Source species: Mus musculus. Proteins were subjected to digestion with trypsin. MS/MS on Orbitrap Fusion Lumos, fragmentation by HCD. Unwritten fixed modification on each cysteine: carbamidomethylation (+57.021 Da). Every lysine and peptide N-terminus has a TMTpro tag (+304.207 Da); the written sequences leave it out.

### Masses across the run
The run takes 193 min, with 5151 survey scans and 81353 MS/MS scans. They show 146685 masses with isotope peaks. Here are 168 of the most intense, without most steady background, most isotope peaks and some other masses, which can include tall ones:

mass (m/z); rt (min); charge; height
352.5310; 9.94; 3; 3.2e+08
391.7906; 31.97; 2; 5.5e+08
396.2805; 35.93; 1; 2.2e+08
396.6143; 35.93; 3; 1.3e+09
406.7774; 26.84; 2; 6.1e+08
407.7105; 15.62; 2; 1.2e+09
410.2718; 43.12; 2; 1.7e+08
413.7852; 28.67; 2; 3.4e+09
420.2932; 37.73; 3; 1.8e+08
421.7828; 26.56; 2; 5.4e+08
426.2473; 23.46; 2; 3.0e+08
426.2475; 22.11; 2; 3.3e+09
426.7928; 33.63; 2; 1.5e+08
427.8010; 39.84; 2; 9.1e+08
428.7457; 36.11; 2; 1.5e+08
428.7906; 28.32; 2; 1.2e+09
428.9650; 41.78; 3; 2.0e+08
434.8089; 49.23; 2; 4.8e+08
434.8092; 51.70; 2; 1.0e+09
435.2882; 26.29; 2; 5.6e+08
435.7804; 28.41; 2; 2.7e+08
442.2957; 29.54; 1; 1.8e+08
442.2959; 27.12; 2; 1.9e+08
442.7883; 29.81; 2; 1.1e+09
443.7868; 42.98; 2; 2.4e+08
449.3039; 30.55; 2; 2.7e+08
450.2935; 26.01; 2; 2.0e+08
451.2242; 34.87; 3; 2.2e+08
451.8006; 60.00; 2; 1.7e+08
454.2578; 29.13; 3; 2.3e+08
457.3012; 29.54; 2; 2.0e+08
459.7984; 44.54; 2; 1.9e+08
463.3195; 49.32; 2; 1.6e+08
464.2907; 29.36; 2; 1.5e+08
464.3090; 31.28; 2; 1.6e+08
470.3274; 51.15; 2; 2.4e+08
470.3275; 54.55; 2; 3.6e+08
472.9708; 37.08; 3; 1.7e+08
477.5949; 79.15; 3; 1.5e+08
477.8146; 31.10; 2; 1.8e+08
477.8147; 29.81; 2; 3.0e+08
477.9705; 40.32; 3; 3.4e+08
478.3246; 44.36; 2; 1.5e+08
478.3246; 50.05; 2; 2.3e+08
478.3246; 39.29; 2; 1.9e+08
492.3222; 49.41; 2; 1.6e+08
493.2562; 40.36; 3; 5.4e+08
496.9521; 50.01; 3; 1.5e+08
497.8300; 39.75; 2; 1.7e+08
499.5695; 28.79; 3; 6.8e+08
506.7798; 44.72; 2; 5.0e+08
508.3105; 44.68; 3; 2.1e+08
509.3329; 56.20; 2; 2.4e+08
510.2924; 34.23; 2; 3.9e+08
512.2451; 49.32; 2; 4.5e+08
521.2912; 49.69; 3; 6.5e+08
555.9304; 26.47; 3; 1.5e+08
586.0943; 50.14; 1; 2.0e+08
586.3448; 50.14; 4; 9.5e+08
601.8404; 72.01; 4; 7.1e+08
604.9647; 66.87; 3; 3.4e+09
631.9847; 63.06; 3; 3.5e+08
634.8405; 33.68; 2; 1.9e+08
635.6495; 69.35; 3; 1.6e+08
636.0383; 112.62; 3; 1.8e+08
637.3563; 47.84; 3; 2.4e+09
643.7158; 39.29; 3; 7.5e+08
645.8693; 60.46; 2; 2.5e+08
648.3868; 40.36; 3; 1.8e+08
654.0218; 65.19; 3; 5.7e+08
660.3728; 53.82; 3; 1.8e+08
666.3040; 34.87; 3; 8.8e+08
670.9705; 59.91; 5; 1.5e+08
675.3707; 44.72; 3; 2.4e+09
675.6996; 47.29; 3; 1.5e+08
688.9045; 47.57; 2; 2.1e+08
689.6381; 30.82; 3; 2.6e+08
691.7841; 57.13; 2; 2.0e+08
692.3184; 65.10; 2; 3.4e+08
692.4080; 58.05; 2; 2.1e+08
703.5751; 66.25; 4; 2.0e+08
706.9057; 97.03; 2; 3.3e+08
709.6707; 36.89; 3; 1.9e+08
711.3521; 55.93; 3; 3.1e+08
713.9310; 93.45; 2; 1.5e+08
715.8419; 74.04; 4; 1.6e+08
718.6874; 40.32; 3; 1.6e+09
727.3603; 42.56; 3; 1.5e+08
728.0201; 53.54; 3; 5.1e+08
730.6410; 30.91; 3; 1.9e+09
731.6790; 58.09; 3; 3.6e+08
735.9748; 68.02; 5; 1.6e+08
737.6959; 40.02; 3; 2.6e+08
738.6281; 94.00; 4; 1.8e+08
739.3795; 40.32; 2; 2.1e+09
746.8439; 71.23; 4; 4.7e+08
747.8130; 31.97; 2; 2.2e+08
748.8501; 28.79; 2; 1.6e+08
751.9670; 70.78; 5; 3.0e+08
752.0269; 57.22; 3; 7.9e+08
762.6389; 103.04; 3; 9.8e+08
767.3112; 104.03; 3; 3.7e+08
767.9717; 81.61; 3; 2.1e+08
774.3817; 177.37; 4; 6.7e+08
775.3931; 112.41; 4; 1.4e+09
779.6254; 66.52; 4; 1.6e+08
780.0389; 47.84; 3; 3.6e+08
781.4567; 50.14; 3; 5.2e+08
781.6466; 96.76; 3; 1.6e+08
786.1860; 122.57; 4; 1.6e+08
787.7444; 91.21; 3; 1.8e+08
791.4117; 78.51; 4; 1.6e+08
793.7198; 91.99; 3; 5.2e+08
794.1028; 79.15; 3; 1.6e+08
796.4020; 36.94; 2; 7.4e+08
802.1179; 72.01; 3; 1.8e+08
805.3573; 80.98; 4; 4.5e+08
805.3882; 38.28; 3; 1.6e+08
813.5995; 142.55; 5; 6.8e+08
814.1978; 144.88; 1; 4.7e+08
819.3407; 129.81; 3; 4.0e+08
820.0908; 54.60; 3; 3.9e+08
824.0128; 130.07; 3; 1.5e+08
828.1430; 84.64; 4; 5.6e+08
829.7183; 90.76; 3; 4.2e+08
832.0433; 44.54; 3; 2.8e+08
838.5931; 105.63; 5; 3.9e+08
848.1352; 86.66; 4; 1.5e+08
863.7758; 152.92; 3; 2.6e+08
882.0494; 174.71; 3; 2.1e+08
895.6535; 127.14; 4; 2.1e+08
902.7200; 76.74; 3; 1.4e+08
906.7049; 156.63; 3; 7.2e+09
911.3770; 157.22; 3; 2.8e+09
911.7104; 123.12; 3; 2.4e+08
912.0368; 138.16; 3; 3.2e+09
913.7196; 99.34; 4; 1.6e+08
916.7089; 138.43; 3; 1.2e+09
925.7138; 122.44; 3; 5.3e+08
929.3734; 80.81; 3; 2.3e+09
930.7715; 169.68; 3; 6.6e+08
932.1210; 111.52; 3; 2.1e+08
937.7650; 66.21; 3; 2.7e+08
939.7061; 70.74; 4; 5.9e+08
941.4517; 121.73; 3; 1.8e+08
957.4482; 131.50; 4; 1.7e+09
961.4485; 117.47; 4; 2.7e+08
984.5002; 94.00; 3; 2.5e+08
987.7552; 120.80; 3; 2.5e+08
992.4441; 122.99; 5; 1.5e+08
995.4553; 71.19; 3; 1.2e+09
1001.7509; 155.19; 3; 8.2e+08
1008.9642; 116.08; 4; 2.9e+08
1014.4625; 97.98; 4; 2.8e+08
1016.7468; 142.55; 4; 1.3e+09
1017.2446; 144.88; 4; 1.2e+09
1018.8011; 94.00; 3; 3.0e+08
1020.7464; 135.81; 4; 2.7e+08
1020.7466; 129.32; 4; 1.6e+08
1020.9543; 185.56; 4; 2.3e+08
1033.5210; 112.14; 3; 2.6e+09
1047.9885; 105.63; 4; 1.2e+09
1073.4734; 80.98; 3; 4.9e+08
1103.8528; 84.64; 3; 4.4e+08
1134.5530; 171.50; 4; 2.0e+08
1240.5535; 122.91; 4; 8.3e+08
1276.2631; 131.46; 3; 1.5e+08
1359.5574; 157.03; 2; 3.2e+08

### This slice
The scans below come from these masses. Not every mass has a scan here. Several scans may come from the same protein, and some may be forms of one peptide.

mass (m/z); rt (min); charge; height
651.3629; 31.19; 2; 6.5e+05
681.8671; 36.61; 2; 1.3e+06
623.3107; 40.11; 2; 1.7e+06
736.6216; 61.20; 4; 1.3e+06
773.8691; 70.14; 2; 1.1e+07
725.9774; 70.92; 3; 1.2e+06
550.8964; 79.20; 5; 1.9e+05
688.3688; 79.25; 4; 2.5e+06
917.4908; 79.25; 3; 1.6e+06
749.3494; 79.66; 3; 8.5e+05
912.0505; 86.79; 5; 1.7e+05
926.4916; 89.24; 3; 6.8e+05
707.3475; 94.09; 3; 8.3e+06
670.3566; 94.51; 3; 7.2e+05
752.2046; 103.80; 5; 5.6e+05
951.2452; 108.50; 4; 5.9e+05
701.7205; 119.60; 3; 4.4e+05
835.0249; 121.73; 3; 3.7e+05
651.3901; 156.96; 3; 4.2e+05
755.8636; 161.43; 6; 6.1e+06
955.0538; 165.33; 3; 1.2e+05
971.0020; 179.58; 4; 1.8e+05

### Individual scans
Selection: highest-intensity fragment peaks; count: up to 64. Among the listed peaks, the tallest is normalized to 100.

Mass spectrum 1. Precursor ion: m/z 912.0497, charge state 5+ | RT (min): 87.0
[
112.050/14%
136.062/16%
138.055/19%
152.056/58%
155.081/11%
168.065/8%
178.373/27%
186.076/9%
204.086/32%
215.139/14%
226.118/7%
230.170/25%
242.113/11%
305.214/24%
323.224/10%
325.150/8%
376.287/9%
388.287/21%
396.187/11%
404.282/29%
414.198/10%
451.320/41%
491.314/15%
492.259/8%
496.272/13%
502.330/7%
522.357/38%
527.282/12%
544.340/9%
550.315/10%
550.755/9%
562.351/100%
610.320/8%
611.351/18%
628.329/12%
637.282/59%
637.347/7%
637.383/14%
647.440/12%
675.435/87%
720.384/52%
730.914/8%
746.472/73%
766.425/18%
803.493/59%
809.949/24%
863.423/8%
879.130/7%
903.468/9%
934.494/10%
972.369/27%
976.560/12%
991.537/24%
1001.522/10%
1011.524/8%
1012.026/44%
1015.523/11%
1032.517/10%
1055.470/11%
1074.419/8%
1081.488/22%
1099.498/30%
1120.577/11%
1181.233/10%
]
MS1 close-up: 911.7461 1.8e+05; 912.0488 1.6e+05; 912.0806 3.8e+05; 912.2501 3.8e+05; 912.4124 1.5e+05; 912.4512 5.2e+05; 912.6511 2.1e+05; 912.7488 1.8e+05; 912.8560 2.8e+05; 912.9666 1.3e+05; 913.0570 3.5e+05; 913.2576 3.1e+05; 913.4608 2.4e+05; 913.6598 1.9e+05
Suggested sequence: VSALAGPS(ph)SDDENEEESKPEKEDEPQEDAK (possible, 40%); else VSALAGPSS(ph)DDENEEESKPEKEDEPQEDAK (unlikely, 35%); else VSALAGPSSDDENEEES(ph)KPEKEDEPQEDAK (unlikely, 15%)
Too few site-determining ions to place the modification firmly.
Ions assigned under the best match: int(GP) = 155.081, int(PQ) = 226.118, tag ion = 305.214, a1 = 376.287, b1 = 404.282, y1 = 451.320, b2 = 491.314, y6^2 = 496.272, y2 = 522.357, b3-H2O = 544.340, b3 = 562.351, y3 = 637.383, a4 = 647.440, b4 = 675.435, b5 = 746.472, y4 = 766.425, b6 = 803.493, int(PEKED) = 903.468, y6 = 991.537, y12^2 = 1012.026, int(PEKEDE) = 1032.517, y7 = 1120.577

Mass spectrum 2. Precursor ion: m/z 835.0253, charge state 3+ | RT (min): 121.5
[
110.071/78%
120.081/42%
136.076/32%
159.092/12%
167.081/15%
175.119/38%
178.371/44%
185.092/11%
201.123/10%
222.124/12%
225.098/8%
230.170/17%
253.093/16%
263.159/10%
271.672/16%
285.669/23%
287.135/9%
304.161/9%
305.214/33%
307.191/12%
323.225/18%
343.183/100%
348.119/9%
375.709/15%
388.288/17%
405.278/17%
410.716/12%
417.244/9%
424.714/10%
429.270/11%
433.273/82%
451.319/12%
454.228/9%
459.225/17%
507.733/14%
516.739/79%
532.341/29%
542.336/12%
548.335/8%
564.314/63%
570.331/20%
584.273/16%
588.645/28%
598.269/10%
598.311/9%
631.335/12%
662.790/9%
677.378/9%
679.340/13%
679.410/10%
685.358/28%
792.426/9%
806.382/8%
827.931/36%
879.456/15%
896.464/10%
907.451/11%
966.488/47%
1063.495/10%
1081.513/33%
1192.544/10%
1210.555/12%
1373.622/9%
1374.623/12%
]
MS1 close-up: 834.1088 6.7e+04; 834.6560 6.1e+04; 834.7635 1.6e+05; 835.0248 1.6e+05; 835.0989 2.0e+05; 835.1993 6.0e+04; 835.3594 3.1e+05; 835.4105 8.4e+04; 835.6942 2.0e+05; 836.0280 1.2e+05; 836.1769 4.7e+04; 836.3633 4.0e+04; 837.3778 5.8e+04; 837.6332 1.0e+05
Suggested sequence: QHDYS(ph)DYEDSSLDFLER (confident, 99%)
Ions assigned: imm. H = 110.071, imm. F = 120.081, imm. Y = 136.076, y1 = 175.119, int(SL) = 201.123, int(HD-CO) = 225.098, int(HD) = 253.093, b2^2 = 285.669, y2-NH3 = 287.135, y2 = 304.161, tag ion = 305.214, b3^2 = 343.183, a1 = 405.278, y3 = 417.244, b4^2 = 424.714, b1 = 433.273, b5-H3PO4^2 = 459.225, b6-H3PO4^2 = 516.739, a2 = 542.336, y4 = 564.314, b2 = 570.331, b7-H3PO4^2 = 598.269, b8-H3PO4^2 = 662.790, y5 = 679.340, b3 = 685.358, y6 = 792.426, y7 = 879.456, y8 = 966.488, y9-H2O = 1063.495, y9 = 1081.513, y10-H2O = 1192.544, y10 = 1210.555, y11 = 1373.622, y11 iso1 = 1374.623

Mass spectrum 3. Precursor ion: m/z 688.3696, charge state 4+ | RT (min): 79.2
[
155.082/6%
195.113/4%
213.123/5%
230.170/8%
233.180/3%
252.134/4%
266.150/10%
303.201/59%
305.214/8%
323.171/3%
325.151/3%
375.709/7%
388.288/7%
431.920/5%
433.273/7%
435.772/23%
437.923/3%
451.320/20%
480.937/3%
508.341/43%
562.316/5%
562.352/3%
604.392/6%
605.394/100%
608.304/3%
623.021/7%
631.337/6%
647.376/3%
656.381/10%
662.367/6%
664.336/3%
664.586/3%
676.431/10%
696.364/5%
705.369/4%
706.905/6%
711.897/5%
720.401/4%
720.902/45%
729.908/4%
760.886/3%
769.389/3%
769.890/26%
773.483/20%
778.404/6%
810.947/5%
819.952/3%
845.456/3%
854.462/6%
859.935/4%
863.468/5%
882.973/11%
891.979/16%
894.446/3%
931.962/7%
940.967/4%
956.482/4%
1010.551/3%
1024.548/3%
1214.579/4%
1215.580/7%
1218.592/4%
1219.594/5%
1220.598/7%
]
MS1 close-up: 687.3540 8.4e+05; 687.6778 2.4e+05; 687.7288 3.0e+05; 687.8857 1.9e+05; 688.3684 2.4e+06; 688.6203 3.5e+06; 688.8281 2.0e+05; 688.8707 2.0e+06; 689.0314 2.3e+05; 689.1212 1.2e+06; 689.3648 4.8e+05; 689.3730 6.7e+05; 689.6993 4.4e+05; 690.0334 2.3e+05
Suggested sequence: QES(ph)FTKEPTSGPPAPGK (probable, 95%)
Ions assigned: int(GP) = 155.082, int(PP) = 195.113, int(GPP) = 252.134, int(PPA) = 266.150, y3^2 = 303.201, tag ion = 305.214, int(GPPA) = 323.171, b1 = 433.273, y6^2 = 435.772, y1 = 451.320, y2 = 508.341, b2 = 562.316, int(KE) = 562.352, y3 = 605.394, b3-H3PO4 = 631.337, b6-H3PO4^2 = 656.381, y11-H2O^2 = 662.367, y4 = 676.431, b6-H2O^2 = 696.364, b6^2 = 705.369, b7-H3PO4^2 = 720.902, b7-H2O^2 = 760.886, b7^2 = 769.890, y5 = 773.483, b4-H3PO4 = 778.404, b9-H3PO4^2 = 819.952, b9-H2O^2 = 859.935, b10-H3PO4^2 = 863.468, b11-H3PO4^2 = 891.979, b11-H2O^2 = 931.962, b11^2 = 940.967, b14-H3PO4^2 = 1024.548

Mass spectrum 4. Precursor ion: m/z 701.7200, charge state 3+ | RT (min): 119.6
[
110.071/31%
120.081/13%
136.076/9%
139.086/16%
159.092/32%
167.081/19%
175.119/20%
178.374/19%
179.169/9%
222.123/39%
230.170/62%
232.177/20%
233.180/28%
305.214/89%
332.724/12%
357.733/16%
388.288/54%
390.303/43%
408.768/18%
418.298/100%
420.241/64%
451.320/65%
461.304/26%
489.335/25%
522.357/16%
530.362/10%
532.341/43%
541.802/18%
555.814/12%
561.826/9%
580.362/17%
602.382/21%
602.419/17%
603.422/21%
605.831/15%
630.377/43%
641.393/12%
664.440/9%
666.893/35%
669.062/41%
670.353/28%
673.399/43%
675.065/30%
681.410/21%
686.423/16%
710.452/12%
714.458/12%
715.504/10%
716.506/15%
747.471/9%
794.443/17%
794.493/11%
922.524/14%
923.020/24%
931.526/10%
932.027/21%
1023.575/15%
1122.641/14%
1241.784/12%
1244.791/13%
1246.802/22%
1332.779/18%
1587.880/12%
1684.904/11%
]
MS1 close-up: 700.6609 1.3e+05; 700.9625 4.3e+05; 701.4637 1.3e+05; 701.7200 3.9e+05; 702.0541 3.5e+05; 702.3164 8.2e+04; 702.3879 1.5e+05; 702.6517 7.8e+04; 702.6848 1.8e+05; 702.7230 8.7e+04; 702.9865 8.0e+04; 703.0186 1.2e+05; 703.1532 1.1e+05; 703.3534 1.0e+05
Suggested sequence: IWS(ph)PLVTEEGKR (confident, 99%)
Ions assigned: imm. W = 159.092, y1 = 175.119, tag ion = 305.214, y3^2 = 332.724, a1 = 390.303, b1 = 418.298, y7^2 = 561.826, y3 = 664.440, y9^2 = 666.893, prec-H3PO4^3 = 669.062, b3-H3PO4 = 673.399, y11-H3PO4^2 = 794.443, y5 = 922.524, y6 = 1023.575, y7 = 1122.641, y9 = 1332.779, y11-H3PO4 = 1587.880

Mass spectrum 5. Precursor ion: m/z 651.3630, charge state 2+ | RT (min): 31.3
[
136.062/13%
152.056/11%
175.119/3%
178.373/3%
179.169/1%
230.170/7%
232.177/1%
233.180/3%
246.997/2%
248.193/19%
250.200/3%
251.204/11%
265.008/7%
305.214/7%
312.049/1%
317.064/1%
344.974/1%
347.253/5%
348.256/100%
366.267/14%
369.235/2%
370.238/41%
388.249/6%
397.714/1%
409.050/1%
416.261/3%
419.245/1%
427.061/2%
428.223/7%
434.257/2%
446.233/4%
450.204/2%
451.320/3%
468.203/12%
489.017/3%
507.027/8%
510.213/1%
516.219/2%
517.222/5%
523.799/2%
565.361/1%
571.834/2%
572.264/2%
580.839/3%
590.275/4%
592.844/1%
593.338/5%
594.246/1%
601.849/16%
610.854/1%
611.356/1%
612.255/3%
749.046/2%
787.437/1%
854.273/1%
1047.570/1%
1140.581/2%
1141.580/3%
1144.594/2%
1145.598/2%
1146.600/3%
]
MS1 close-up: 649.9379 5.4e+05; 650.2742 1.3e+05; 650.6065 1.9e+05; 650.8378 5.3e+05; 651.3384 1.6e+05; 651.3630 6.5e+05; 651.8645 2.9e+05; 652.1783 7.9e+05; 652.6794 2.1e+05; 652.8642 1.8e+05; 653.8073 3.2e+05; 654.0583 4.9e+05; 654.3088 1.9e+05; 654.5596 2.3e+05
Suggested sequence: ESSEGGK (probable, 90%)
Ions assigned: tag ion = 305.214, b1 = 434.257, y1 = 451.320, y3 = 565.361

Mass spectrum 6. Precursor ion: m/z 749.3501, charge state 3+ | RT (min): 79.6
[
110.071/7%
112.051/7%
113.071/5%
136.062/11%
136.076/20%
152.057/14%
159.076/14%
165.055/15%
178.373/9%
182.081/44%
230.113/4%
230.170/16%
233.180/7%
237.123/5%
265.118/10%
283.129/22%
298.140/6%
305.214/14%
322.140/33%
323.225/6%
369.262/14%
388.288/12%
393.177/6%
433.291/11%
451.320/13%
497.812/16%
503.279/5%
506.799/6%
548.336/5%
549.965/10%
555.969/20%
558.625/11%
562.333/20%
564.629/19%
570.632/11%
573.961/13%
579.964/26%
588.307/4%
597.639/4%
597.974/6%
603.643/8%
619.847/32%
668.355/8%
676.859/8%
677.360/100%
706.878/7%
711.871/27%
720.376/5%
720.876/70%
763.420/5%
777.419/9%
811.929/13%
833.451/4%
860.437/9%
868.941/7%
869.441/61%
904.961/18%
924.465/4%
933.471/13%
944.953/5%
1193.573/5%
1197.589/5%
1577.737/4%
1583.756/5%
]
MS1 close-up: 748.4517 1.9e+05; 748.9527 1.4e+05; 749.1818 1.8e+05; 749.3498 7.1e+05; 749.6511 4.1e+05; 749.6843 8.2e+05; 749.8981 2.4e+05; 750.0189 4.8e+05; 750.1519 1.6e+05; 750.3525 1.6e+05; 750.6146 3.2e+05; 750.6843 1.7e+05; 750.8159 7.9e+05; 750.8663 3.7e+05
Suggested sequence: KQEEDDSLS(ph)DAGTY (probable, 90%); else KQEEDDS(ph)LSDAGTY (unlikely, 5%)
Too few site-determining ions to place the modification firmly.
Ions assigned under the best match: imm. Y = 136.076, int(GT) = 159.076, y1 = 182.081, int(AGT) = 230.113, y2-H2O = 265.118, y2 = 283.129, tag ion = 305.214, y3-H2O = 322.140, b1^2 = 369.262, y4-H2O = 393.177, b2^2 = 433.291, b3^2 = 497.812, b4^2 = 562.333, b5^2 = 619.847, b6-H2O^2 = 668.355, b6^2 = 677.360, b7-H2O^2 = 711.871, b7^2 = 720.876, b8^2 = 777.419, b9-H3PO4^2 = 811.929, b10-H3PO4^2 = 869.441, b11-H3PO4^2 = 904.961, b12-H3PO4^2 = 933.471, b11-H2O^2 = 944.953

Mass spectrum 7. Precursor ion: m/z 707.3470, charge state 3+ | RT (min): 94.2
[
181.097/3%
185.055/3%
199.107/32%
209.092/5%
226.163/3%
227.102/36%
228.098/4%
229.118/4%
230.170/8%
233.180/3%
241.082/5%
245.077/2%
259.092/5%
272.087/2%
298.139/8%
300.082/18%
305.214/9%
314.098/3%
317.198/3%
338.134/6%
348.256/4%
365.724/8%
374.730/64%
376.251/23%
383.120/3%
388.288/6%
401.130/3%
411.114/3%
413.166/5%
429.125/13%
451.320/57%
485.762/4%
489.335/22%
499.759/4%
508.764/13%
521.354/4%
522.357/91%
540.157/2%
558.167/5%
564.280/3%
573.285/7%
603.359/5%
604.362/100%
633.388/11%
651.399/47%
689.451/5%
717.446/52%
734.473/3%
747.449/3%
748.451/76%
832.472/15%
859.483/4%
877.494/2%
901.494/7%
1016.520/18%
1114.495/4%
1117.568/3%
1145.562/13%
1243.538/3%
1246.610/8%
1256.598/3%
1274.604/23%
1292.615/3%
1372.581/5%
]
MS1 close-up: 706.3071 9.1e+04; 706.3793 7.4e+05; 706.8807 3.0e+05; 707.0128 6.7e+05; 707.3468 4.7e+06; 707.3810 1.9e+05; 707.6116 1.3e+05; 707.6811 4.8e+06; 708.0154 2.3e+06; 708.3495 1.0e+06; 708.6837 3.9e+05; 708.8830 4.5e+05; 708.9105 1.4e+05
Suggested sequence: ALDIDS(ph)DEEPEAK (confident, 99%)
Ions assigned: int(EP-CO) = 199.107, int(EP-H2O) = 209.092, y1^2 = 226.163, int(EP) = 227.102, int(LD) = 229.118, int(EE-H2O) = 241.082, int(DE) = 245.077, int(EE) = 259.092, int(PEA) = 298.139, tag ion = 305.214, y3-H2O^2 = 317.198, a1 = 348.256, y4-H2O^2 = 365.724, y4^2 = 374.730, b1 = 376.251, y1 = 451.320, b2 = 489.335, y2 = 522.357, b3 = 604.362, y3-H2O = 633.388, y3 = 651.399, a4 = 689.451, b4 = 717.446, y4 = 748.451, b5 = 832.472, y5-H2O = 859.483, y5 = 877.494, b6-H3PO4 = 901.494, b7-H3PO4 = 1016.520, b7 = 1114.495, b8-H3PO4 = 1145.562, b8 = 1243.538, b9-H3PO4 = 1274.604, b9 = 1372.581

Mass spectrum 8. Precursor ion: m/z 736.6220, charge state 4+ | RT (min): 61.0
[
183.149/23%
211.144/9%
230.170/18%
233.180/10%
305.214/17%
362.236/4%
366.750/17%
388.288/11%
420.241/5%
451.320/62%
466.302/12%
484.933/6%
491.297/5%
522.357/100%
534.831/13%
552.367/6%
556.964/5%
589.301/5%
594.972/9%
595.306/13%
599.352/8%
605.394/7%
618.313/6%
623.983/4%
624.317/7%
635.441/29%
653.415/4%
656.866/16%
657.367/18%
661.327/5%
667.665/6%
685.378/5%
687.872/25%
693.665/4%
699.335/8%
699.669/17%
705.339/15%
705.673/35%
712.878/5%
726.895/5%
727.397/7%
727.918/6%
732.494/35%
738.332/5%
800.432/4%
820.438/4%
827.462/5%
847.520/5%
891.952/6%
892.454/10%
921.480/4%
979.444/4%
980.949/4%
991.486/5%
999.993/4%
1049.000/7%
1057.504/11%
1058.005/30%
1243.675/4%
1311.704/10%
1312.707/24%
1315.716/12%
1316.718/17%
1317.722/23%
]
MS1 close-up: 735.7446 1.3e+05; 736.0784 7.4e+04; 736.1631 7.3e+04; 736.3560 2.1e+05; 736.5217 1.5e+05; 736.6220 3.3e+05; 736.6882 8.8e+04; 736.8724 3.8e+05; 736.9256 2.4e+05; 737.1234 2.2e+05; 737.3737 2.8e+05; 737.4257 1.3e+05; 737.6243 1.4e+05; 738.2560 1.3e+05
Suggested sequence: GHKHEDGT(ph)QSDSEDPLAK (likely, 80%); else GHKHEDGTQS(ph)DSEDPLAK (unlikely, 15%)
Too few site-determining ions to place the modification firmly.
Ions assigned under the best match: int(PL-CO) = 183.149, int(PL) = 211.144, tag ion = 305.214, b1 = 362.236, y4^2 = 366.750, y1 = 451.320, b3^2 = 466.302, y2 = 522.357, b4^2 = 534.831, b5^2 = 599.352, y3 = 635.441, b6^2 = 656.866, b6^2 iso1 = 657.367, b7^2 = 685.378, b8-H3PO4^2 = 726.895, b8-H3PO4^2 iso1 = 727.397, y4 = 732.494, y5 = 847.520, b11-H3PO4^2 = 891.952, b11-H3PO4^2 iso1 = 892.454, b13-H3PO4^2 = 999.993, b14-H3PO4^2 = 1057.504

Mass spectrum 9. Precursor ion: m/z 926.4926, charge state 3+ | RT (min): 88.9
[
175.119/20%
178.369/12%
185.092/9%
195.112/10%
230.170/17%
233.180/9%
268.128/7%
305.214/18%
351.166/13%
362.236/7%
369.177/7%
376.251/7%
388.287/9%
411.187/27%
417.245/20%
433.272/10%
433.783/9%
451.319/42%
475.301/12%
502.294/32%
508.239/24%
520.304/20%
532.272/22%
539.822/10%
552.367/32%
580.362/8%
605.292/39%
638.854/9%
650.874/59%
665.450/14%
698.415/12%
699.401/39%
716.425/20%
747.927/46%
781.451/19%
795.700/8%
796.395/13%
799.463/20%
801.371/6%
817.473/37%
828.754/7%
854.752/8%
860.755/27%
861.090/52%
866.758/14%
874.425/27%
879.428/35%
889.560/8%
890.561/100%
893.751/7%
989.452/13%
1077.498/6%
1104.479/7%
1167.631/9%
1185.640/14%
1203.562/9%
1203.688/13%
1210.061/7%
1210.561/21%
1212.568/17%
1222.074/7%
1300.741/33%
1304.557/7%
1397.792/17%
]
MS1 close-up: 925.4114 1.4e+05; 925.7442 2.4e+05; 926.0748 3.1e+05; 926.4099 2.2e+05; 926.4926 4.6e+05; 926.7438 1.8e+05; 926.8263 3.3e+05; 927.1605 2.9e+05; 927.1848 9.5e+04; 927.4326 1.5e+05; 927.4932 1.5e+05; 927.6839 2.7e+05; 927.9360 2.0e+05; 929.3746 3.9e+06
Suggested sequence: GASPVTPS(ph)TTPPPPTDPQLTK (possible, 50%); else GASPVTPSTT(ph)PPPPTDPQLTK (unlikely, 20%); else GASPVTPST(ph)TPPPPTDPQLTK (unlikely, 15%); else GAS(ph)PVTPSTTPPPPTDPQLTK (unlikely, 10%)
Too few site-determining ions to place the modification firmly.
Ions assigned under the best match: int(SP) = 185.092, int(PP) = 195.112, tag ion = 305.214, b1 = 362.236, int(PPTD) = 411.187, b2 = 433.272, y1 = 451.319, b3-H2O = 502.294, int(PPPTD) = 508.239, b3 = 520.304, y2 = 552.367, int(PPPPTD) = 605.292, y9^2 = 650.874, y3 = 665.450, b5-H2O = 698.415, y10^2 = 699.401, b5 = 716.425, y11^2 = 747.927, b6-H2O = 799.463, b6 = 817.473, y5 = 890.561, b10-H3PO4 = 1185.640, y8 = 1203.688, y9 = 1300.741, y10 = 1397.792

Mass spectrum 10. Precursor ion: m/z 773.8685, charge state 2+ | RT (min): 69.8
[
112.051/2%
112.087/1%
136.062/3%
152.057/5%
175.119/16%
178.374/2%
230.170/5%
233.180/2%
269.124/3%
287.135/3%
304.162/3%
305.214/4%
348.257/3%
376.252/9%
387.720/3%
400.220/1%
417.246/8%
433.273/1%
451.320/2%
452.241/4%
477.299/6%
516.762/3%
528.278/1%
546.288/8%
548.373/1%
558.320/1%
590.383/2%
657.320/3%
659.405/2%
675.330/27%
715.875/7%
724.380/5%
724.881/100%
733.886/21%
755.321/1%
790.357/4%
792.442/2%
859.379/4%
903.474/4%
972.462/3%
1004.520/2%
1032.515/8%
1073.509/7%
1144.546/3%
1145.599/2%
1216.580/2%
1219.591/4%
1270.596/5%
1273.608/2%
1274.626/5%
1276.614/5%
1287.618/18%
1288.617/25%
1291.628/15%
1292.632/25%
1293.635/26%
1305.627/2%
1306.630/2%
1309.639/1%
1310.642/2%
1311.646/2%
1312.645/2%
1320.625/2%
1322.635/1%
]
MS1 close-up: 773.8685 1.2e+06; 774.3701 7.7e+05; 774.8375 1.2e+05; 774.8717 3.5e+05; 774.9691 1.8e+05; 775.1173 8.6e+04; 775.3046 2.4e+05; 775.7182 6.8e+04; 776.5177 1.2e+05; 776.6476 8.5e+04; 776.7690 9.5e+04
Suggested sequence: ATIS(ph)DEEIER (confident, 99%)
Ions assigned: imm. R-NH3 = 112.087, y1 = 175.119, y2-NH3 = 287.135, y2 = 304.162, tag ion = 305.214, a1 = 348.257, b1 = 376.252, y3-NH3 = 400.220, y3 = 417.246, b2 = 477.299, y4-H2O = 528.278, y4 = 546.288, b3 = 590.383, y5-H2O = 657.320, b4-H3PO4 = 659.405, y5 = 675.330, prec-H3PO4^2 = 724.881, y6 = 790.357, y7-H3PO4 = 859.379, b6-H3PO4 = 903.474, y8-H3PO4 = 972.462, b7-H3PO4 = 1032.515, y9-H3PO4 = 1073.509, b8-H3PO4 = 1145.599

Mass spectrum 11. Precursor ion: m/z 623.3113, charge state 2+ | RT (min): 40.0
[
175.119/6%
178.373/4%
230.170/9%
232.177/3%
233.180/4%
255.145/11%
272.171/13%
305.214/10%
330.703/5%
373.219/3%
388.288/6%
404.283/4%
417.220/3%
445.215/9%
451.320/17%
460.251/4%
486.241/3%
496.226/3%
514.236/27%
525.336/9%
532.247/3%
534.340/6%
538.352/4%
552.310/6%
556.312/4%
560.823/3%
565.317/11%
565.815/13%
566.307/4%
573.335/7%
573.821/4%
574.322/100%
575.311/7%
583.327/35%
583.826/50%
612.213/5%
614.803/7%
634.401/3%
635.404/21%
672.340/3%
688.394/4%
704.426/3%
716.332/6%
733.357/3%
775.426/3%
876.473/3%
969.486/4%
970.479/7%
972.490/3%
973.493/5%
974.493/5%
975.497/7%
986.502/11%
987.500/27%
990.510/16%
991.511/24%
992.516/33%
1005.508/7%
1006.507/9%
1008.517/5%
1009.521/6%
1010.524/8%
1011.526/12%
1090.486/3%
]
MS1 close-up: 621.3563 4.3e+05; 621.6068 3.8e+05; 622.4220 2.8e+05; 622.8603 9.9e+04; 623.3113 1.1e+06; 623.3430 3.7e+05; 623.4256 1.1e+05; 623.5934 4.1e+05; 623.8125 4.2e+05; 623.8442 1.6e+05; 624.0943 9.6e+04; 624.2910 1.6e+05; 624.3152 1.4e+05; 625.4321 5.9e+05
Suggested sequence: SNS(ph)LSTPR (possible, 50%); else S(ph)NSLSTPR (possible, 45%)
Too few site-determining ions to place the modification firmly.
Ions assigned under the best match: y1 = 175.119, y2-NH3 = 255.145, y2 = 272.171, tag ion = 305.214, y3 = 373.219, y4 = 460.251, y5-NH3 = 556.312, y5 = 573.335, prec-H3PO4^2 = 574.322, b3-H3PO4 = 575.311, prec-NH3^2 = 614.803, b4-H3PO4 = 688.394, b5-H3PO4 = 775.426, b6-H3PO4 = 876.473

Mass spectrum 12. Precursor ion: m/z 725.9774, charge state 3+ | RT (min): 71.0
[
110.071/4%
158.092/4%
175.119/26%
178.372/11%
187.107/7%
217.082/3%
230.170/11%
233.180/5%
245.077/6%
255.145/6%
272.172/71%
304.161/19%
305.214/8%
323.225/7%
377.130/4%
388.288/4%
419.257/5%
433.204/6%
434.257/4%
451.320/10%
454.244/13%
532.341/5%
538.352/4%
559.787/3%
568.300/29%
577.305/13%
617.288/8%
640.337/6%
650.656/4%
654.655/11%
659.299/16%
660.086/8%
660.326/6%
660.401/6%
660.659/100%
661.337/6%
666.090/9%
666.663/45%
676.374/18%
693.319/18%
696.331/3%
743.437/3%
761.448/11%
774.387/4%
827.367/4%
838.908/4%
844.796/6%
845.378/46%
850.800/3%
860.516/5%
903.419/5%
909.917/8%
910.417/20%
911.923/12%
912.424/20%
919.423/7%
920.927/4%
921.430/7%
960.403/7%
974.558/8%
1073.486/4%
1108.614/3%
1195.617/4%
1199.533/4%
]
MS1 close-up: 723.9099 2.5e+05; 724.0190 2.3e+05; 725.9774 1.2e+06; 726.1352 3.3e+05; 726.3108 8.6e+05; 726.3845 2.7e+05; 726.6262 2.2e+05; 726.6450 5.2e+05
Suggested sequence: GHGS(ph)RGS(ph)LDWPEEER (confident, 98%)
Ions assigned: imm. H = 110.071, y1-NH3 = 158.092, y1 = 175.119, y2 = 304.161, tag ion = 305.214, y3 = 433.204, b9-H3PO4^2 = 617.288, y5 = 659.299, prec-H3PO4^3 = 693.319, y6-H2O = 827.367, y6 = 845.378, y7 = 960.403, y8 = 1073.486, y10-H3PO4 = 1199.533
Probable co-eluting peptide: NLQTVNVDEN, charge 2, m/z 725.38; its peaks: y3 = 377.130, b2 = 532.341, b3 = 660.401, b4 = 761.448, b5 = 860.516, b6 = 974.558

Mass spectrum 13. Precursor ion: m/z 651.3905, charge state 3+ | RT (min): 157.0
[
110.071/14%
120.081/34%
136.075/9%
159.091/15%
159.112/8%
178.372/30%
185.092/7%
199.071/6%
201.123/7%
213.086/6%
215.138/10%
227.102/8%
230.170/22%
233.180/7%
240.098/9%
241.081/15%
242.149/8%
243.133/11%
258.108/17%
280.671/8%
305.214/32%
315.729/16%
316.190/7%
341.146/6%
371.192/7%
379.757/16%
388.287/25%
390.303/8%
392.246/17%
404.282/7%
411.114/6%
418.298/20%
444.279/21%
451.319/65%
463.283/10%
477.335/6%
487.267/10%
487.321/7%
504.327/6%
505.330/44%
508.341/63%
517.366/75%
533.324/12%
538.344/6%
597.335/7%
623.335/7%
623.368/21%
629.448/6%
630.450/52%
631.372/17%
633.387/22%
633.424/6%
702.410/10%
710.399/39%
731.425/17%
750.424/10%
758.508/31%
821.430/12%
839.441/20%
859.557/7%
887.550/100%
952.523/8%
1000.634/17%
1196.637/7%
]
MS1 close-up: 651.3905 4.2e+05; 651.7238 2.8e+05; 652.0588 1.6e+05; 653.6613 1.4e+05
Suggested sequence: LVLQEILESDGK (confident, 99%)
Ions assigned: int(EI-CO) = 215.138, int(QE-H2O) = 240.098, int(LQ) = 242.149, int(EI) = 243.133, int(QE) = 258.108, tag ion = 305.214, int(LQE) = 371.192, a1 = 390.303, b1 = 418.298, y1 = 451.319, y2 = 508.341, b2 = 517.366, y3 = 623.368, b3 = 630.450, y4 = 710.399, b4 = 758.508, y5-H2O = 821.430, y5 = 839.441, a5 = 859.557, b5 = 887.550, y6 = 952.523, b6 = 1000.634

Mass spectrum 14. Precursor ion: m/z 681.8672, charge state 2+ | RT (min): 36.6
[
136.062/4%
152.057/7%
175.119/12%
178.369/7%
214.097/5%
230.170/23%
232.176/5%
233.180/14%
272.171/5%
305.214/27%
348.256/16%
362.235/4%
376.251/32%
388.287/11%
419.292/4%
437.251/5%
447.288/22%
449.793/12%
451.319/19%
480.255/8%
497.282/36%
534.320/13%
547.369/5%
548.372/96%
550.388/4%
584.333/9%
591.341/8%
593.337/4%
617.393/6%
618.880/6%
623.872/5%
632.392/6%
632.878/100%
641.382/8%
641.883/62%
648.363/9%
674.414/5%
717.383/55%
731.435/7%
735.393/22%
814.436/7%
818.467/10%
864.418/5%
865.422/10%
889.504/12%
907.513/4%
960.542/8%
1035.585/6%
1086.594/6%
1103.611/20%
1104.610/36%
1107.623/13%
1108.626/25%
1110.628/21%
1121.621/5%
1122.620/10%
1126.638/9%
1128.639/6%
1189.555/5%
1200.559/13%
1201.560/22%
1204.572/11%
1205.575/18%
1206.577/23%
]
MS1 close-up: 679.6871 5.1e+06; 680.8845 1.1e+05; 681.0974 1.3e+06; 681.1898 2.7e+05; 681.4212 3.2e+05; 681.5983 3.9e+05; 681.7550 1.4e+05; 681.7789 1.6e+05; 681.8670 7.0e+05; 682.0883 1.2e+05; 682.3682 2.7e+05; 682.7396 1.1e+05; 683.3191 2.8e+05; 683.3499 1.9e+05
Suggested sequence: AASGGS(ph)PK (confident, 99%)
Ions assigned: tag ion = 305.214, a1 = 348.256, b1 = 376.251, a2 = 419.292, b2 = 447.288, y1 = 451.319, b3 = 534.320, y2 = 548.372, b4 = 591.341, y3-H3PO4 = 617.393, prec-H3PO4^2 = 632.878, b5 = 648.363, y4-H3PO4 = 674.414, b6-H3PO4 = 717.383, y5-H3PO4 = 731.435, b7-H3PO4 = 814.436, y6-H3PO4 = 818.467, y7-H3PO4 = 889.504

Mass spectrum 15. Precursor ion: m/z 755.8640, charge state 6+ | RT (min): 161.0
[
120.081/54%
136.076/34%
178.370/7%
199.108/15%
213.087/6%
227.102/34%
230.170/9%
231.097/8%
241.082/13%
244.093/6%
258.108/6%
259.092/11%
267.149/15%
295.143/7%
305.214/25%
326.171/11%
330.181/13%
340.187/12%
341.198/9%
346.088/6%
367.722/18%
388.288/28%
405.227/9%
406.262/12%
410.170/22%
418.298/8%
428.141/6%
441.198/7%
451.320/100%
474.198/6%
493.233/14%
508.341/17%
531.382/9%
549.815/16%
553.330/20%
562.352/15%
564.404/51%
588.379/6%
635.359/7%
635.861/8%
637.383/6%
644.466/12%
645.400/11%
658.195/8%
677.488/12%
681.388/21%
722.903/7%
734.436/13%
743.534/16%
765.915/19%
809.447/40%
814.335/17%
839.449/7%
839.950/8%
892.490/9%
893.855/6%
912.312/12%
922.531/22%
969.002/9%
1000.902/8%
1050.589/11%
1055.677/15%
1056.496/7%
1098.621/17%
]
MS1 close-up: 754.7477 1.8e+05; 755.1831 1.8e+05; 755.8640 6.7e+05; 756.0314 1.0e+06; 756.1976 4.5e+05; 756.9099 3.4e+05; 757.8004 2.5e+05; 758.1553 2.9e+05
Suggested sequence: TFQQIQEEEDDDYPGSYS(ph)PQDPSAGPLLTEELIK picked at isotope +2 (possible, 40%); else TFQQIQEEEDDDYPGSYSPQDPSAGPLLT(ph)EELIK picked at isotope +2 (unlikely, 10%); else TFQQIQEEEDDDYPGS(ph)YSPQDPSAGPLLTEELIK picked at isotope +2 (unlikely, 10%); else TFQQIQEEEDDDYPGSYSPQDPS(ph)AGPLLTEELIK picked at isotope +2 (unlikely, 10%)
Too few site-determining ions to place the modification firmly.
Ions assigned under the best match: imm. F = 120.081, imm. Y = 136.076, tag ion = 305.214, int(DDD) = 346.088, b1 = 406.262, y1 = 451.320, b2 = 553.330, y2 = 564.404, y3 = 677.488, b3 = 681.388, b4 = 809.447, b5 = 922.531, b6 = 1050.589

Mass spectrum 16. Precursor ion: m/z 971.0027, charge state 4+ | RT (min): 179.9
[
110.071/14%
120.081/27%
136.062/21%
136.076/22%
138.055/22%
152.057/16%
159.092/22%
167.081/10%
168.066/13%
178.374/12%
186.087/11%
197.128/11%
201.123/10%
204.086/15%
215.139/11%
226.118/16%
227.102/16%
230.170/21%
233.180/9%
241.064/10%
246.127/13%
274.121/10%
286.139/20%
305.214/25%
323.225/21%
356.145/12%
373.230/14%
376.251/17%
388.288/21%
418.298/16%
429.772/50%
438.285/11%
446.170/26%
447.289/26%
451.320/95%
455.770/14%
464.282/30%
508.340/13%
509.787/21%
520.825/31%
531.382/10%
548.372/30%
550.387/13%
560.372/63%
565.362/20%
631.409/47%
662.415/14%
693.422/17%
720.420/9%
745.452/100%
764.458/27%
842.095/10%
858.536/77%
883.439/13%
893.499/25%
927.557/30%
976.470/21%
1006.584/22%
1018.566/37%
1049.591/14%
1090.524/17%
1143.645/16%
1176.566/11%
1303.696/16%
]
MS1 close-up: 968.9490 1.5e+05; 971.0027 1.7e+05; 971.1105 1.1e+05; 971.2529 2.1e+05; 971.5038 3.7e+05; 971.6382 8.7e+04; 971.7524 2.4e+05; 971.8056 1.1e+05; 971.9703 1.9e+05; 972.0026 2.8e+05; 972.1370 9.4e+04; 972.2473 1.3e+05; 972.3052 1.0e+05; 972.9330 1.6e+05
Suggested sequence: AAIANLCIGDLITAIDGEDTSSMTHLEAQNK (confident, 99%)
Ions assigned: imm. H = 110.071, int(AN) = 186.087, int(IT-H2O) = 197.128, int(IT) = 215.139, int(LC-CO) = 246.127, int(LC) = 274.121, int(IGD) = 286.139, tag ion = 305.214, b1 = 376.251, int(CIGD) = 446.170, b2 = 447.289, y1 = 451.320, b3 = 560.372, y2 = 565.362, b4 = 631.409, y3 = 693.422, b5 = 745.452, y4 = 764.458, b6 = 858.536, y13^2 = 883.439, y5 = 893.499, y15^2 = 976.470, y6 = 1006.584, b7 = 1018.566, y17^2 = 1090.524, y7 = 1143.645, y19^2 = 1176.566, b10 = 1303.696

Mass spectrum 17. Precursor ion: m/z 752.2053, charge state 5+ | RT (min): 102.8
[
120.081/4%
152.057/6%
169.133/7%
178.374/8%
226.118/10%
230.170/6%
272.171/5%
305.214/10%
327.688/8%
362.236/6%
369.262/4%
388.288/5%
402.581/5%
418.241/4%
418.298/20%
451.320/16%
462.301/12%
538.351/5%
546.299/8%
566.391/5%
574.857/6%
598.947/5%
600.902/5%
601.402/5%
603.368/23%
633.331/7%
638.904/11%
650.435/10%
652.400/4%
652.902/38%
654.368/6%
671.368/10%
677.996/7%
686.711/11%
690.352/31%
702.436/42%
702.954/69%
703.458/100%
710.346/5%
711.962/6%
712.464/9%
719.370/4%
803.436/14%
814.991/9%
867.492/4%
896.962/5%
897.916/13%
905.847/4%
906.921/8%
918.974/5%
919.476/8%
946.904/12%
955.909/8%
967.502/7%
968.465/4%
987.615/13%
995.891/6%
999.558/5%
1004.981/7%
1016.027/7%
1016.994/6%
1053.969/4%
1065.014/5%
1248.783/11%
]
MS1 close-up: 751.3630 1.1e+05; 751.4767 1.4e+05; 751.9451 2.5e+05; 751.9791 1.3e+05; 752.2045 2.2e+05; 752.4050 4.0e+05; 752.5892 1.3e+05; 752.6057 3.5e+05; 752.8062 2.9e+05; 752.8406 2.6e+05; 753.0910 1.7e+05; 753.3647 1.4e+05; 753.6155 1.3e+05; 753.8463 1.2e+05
Suggested sequence: KWPQGVVPQPPPSTPATTEITTT(ph)PERPR (unlikely, 30%); else KWPQGVVPQPPPST(ph)PATTEITTTPERPR (unlikely, 15%); else KWPQGVVPQPPPS(ph)TPATTEITTTPERPR (unlikely, 15%); else KWPQGVVPQPPPSTPATTEITT(ph)TPERPR (unlikely, 10%)
Too few site-determining ions to place the modification firmly.
Ions assigned under the best match: y2 = 272.171, tag ion = 305.214, y5^2 = 327.688, b1^2 = 369.262, b2^2 = 462.301, b4^2 = 574.857, b5^2 = 603.368, b6^2 = 652.902, y5 = 654.368, y18^3 = 677.996, b7^2 = 702.436, y19^3 = 710.346, b9^2 = 814.991, y17-H3PO4^2 = 918.974, y17-H3PO4^2 iso1 = 919.476, y18-H3PO4^2 = 967.502, y19-H3PO4^2 = 1016.027, y19^2 = 1065.014

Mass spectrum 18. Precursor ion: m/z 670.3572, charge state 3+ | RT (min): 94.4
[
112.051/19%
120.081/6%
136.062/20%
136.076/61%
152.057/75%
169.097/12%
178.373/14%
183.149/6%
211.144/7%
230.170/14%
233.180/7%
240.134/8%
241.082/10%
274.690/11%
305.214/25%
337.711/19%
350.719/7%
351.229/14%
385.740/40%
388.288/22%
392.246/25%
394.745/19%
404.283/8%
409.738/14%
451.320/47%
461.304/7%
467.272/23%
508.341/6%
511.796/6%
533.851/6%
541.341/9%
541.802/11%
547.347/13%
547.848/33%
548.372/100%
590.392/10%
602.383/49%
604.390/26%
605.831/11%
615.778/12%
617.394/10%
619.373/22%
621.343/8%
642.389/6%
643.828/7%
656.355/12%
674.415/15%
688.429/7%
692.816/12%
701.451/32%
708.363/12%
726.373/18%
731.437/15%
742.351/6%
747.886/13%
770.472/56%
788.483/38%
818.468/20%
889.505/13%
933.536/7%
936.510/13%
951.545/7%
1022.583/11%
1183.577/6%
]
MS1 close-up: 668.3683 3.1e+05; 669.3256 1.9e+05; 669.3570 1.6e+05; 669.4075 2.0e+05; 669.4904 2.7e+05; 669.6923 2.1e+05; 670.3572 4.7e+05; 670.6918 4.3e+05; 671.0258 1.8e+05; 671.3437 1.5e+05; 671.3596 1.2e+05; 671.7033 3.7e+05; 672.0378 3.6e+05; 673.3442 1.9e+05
Relative to scan 14, the neutral mass is about 646.33 Da heavier. The peaks in common include that scan's y1 and y2. Moved by the same mass: that scan's b1 to 1022.583 (b7 here).
Suggested sequence: SPLVSYAASGGS(ph)PK (confident, 99%)
Ions assigned: imm. Y = 136.076, int(PL-CO) = 183.149, int(PL) = 211.144, y2^2 = 274.690, tag ion = 305.214, y4-H3PO4^2 = 337.711, b1 = 392.246, y6-H3PO4^2 = 409.738, y1 = 451.320, a2 = 461.304, y2 = 548.372, b3 = 602.383, y3-H3PO4 = 617.394, y4-H3PO4 = 674.415, b4 = 701.451, y5-H3PO4 = 731.437, b5-H2O = 770.472, b5 = 788.483, y6-H3PO4 = 818.468, y7-H3PO4 = 889.505, b6-H2O = 933.536, b6 = 951.545, b7 = 1022.583

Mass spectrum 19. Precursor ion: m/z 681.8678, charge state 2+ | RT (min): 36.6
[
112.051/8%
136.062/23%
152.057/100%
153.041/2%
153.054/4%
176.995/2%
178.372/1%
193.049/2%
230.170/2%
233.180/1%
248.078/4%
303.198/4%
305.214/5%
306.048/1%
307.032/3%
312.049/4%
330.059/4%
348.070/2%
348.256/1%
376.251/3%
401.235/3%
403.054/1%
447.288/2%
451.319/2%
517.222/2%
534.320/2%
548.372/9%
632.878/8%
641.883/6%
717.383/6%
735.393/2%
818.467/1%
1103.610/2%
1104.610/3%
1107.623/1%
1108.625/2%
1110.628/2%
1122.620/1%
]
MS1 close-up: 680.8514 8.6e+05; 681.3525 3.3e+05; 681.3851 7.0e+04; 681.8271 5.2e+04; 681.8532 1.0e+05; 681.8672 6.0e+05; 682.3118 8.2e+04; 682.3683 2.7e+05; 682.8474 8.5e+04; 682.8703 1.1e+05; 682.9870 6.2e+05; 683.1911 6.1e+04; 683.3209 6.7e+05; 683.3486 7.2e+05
Same precursor as scan 14 and at about the same time. The peaks in common include that scan's b1, b2, b3, y1 and y2.
Suggested sequence: AASGGS(ph)PK (likely, 80%)
Ions assigned: tag ion = 305.214, a1 = 348.256, b1 = 376.251, b2 = 447.288, y1 = 451.319, b3 = 534.320, y2 = 548.372, prec-H3PO4^2 = 632.878, b6-H3PO4 = 717.383, y6-H3PO4 = 818.467

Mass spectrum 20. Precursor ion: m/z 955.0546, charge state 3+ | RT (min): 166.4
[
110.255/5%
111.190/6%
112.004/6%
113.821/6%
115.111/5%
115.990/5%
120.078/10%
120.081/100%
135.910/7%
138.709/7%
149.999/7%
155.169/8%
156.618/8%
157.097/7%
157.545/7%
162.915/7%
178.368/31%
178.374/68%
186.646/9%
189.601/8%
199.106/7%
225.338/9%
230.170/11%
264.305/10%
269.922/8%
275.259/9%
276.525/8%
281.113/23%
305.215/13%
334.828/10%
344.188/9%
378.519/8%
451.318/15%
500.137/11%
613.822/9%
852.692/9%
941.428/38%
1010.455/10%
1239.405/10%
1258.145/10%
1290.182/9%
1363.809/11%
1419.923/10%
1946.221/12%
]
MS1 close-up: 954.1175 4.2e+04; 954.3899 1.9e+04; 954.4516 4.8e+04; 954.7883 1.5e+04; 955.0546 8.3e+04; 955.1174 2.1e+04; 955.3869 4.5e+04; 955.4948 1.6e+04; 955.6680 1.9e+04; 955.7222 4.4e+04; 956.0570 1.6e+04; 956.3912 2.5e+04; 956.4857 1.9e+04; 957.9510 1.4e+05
Suggested sequence: not identified

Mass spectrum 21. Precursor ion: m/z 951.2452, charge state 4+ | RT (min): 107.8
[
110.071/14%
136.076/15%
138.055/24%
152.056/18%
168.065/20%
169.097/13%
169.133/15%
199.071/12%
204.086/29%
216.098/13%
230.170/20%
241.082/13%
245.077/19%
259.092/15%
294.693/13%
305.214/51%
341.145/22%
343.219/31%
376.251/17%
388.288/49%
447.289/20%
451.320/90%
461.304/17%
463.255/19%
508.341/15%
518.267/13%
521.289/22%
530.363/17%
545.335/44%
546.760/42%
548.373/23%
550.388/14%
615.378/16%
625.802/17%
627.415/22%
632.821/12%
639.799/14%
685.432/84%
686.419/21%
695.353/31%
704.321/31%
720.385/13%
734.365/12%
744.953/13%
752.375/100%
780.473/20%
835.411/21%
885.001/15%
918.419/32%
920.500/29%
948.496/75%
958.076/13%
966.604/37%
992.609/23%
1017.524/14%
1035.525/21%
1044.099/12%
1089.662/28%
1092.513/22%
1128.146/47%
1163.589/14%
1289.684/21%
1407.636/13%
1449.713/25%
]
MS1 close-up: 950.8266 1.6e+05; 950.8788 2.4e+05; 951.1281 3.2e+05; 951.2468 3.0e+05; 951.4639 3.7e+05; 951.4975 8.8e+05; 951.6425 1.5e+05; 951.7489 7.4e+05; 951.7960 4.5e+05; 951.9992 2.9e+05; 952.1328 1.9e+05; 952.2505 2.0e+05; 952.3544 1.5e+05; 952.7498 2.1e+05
Suggested sequence: TDSSGPVSQTGQPAGDLELAPSRLS(ph)PALPHK (likely, 80%); else TDSSGPVSQTGQPAGDLELAPS(ph)RLSPALPHK (unlikely, 20%)
Too few site-determining ions to place the modification firmly.
Ions assigned under the best match: imm. H = 110.071, int(PA) = 169.097, int(SQ) = 216.098, y2^2 = 294.693, tag ion = 305.214, int(PAGD) = 341.145, y3^2 = 343.219, y1 = 451.320, b2 = 521.289, y3 = 685.432, b4 = 695.353, b5-H2O = 734.365, y11-H3PO4^2 = 744.953, b5 = 752.375, y12-H3PO4^2 = 780.473, a7 = 920.500, b7 = 948.496, y15-H3PO4^2 = 958.076, y6 = 966.604, b8 = 1035.525, y17-H3PO4^2 = 1044.099, y19-H3PO4^2 = 1128.146, b9 = 1163.589, b12 = 1449.713

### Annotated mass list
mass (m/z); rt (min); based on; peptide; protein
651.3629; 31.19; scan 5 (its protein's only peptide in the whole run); ESSEGGK; Chd6 (rests on one peptide)
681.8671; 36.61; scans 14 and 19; AASGGS(ph)PK; Arhgef26
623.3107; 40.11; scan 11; SNS(ph)LSTPR (site uncertain); Cep170b
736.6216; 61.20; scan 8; GHKHEDGT(ph)QSDSEDPLAK (site uncertain); Cep170b
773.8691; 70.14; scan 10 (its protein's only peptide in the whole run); ATIS(ph)DEEIER; Chmp2b (rests on one peptide)
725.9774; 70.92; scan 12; GHGS(ph)RGS(ph)LDWPEEER; Cep170b
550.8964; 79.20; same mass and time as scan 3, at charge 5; QES(ph)FTKEPTSGPPAPGK; Cep170b
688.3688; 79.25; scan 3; QES(ph)FTKEPTSGPPAPGK; Cep170b
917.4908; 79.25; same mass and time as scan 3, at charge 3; QES(ph)FTKEPTSGPPAPGK; Cep170b
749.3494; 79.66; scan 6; KQEEDDSLS(ph)DAGTY (site uncertain); Cep170b
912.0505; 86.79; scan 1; VSALAGPS(ph)SDDENEEESKPEKEDEPQEDAK (site uncertain); Hectd1
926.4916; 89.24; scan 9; GASPVTPS(ph)TTPPPPTDPQLTK (site uncertain); Cep170b
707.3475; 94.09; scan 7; ALDIDS(ph)DEEPEAK; Arhgef26
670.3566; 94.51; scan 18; SPLVSYAASGGS(ph)PK; Arhgef26
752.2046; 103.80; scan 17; KWPQGVVPQPPPSTPATTEITTT(ph)PERPR (only a guess); Cad, if the peptide is right
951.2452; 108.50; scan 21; TDSSGPVSQTGQPAGDLELAPSRLS(ph)PALPHK (site uncertain); Arhgef26
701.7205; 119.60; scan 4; IWS(ph)PLVTEEGKR; Pdlim1
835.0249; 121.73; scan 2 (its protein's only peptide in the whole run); QHDYS(ph)DYEDSSLDFLER; Phf20l1 (rests on one peptide)
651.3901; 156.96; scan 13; LVLQEILESDGK; Pdlim1
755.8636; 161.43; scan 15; TFQQIQEEEDDDYPGSYS(ph)PQDPSAGPLLTEELIK picked at isotope +2 (only a guess); Rprd1b, if the peptide is right
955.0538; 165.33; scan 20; unassigned; -
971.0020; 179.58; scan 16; AAIANLCIGDLITAIDGEDTSSMTHLEAQNK; Pdlim1

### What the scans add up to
- Scans 3, 6, 8, 9, 11 and 12: 6 peptides of Centrosomal protein of 170 kDa protein B (Cep170b, Q80U49). These scans cover residues 351-368, 532-552, 555-568, 860-876, 1026-1040 and 1099-1106 of its 1574 residues.
- Scans 4, 13 and 16: 3 peptides of PDZ and LIM domain protein 1 (Pdlim1, O70400). These scans cover residues 39-69, 88-99 and 215-226 of its 327 residues.
- Scans 7, 14, 18 and 21: 4 peptides of Rho guanine nucleotide exchange factor 26 (Arhgef26, D3YYY8). These scans cover residues 112-125, 178-208 and 385-397 of its 869 residues. Scan 19 may belong here too.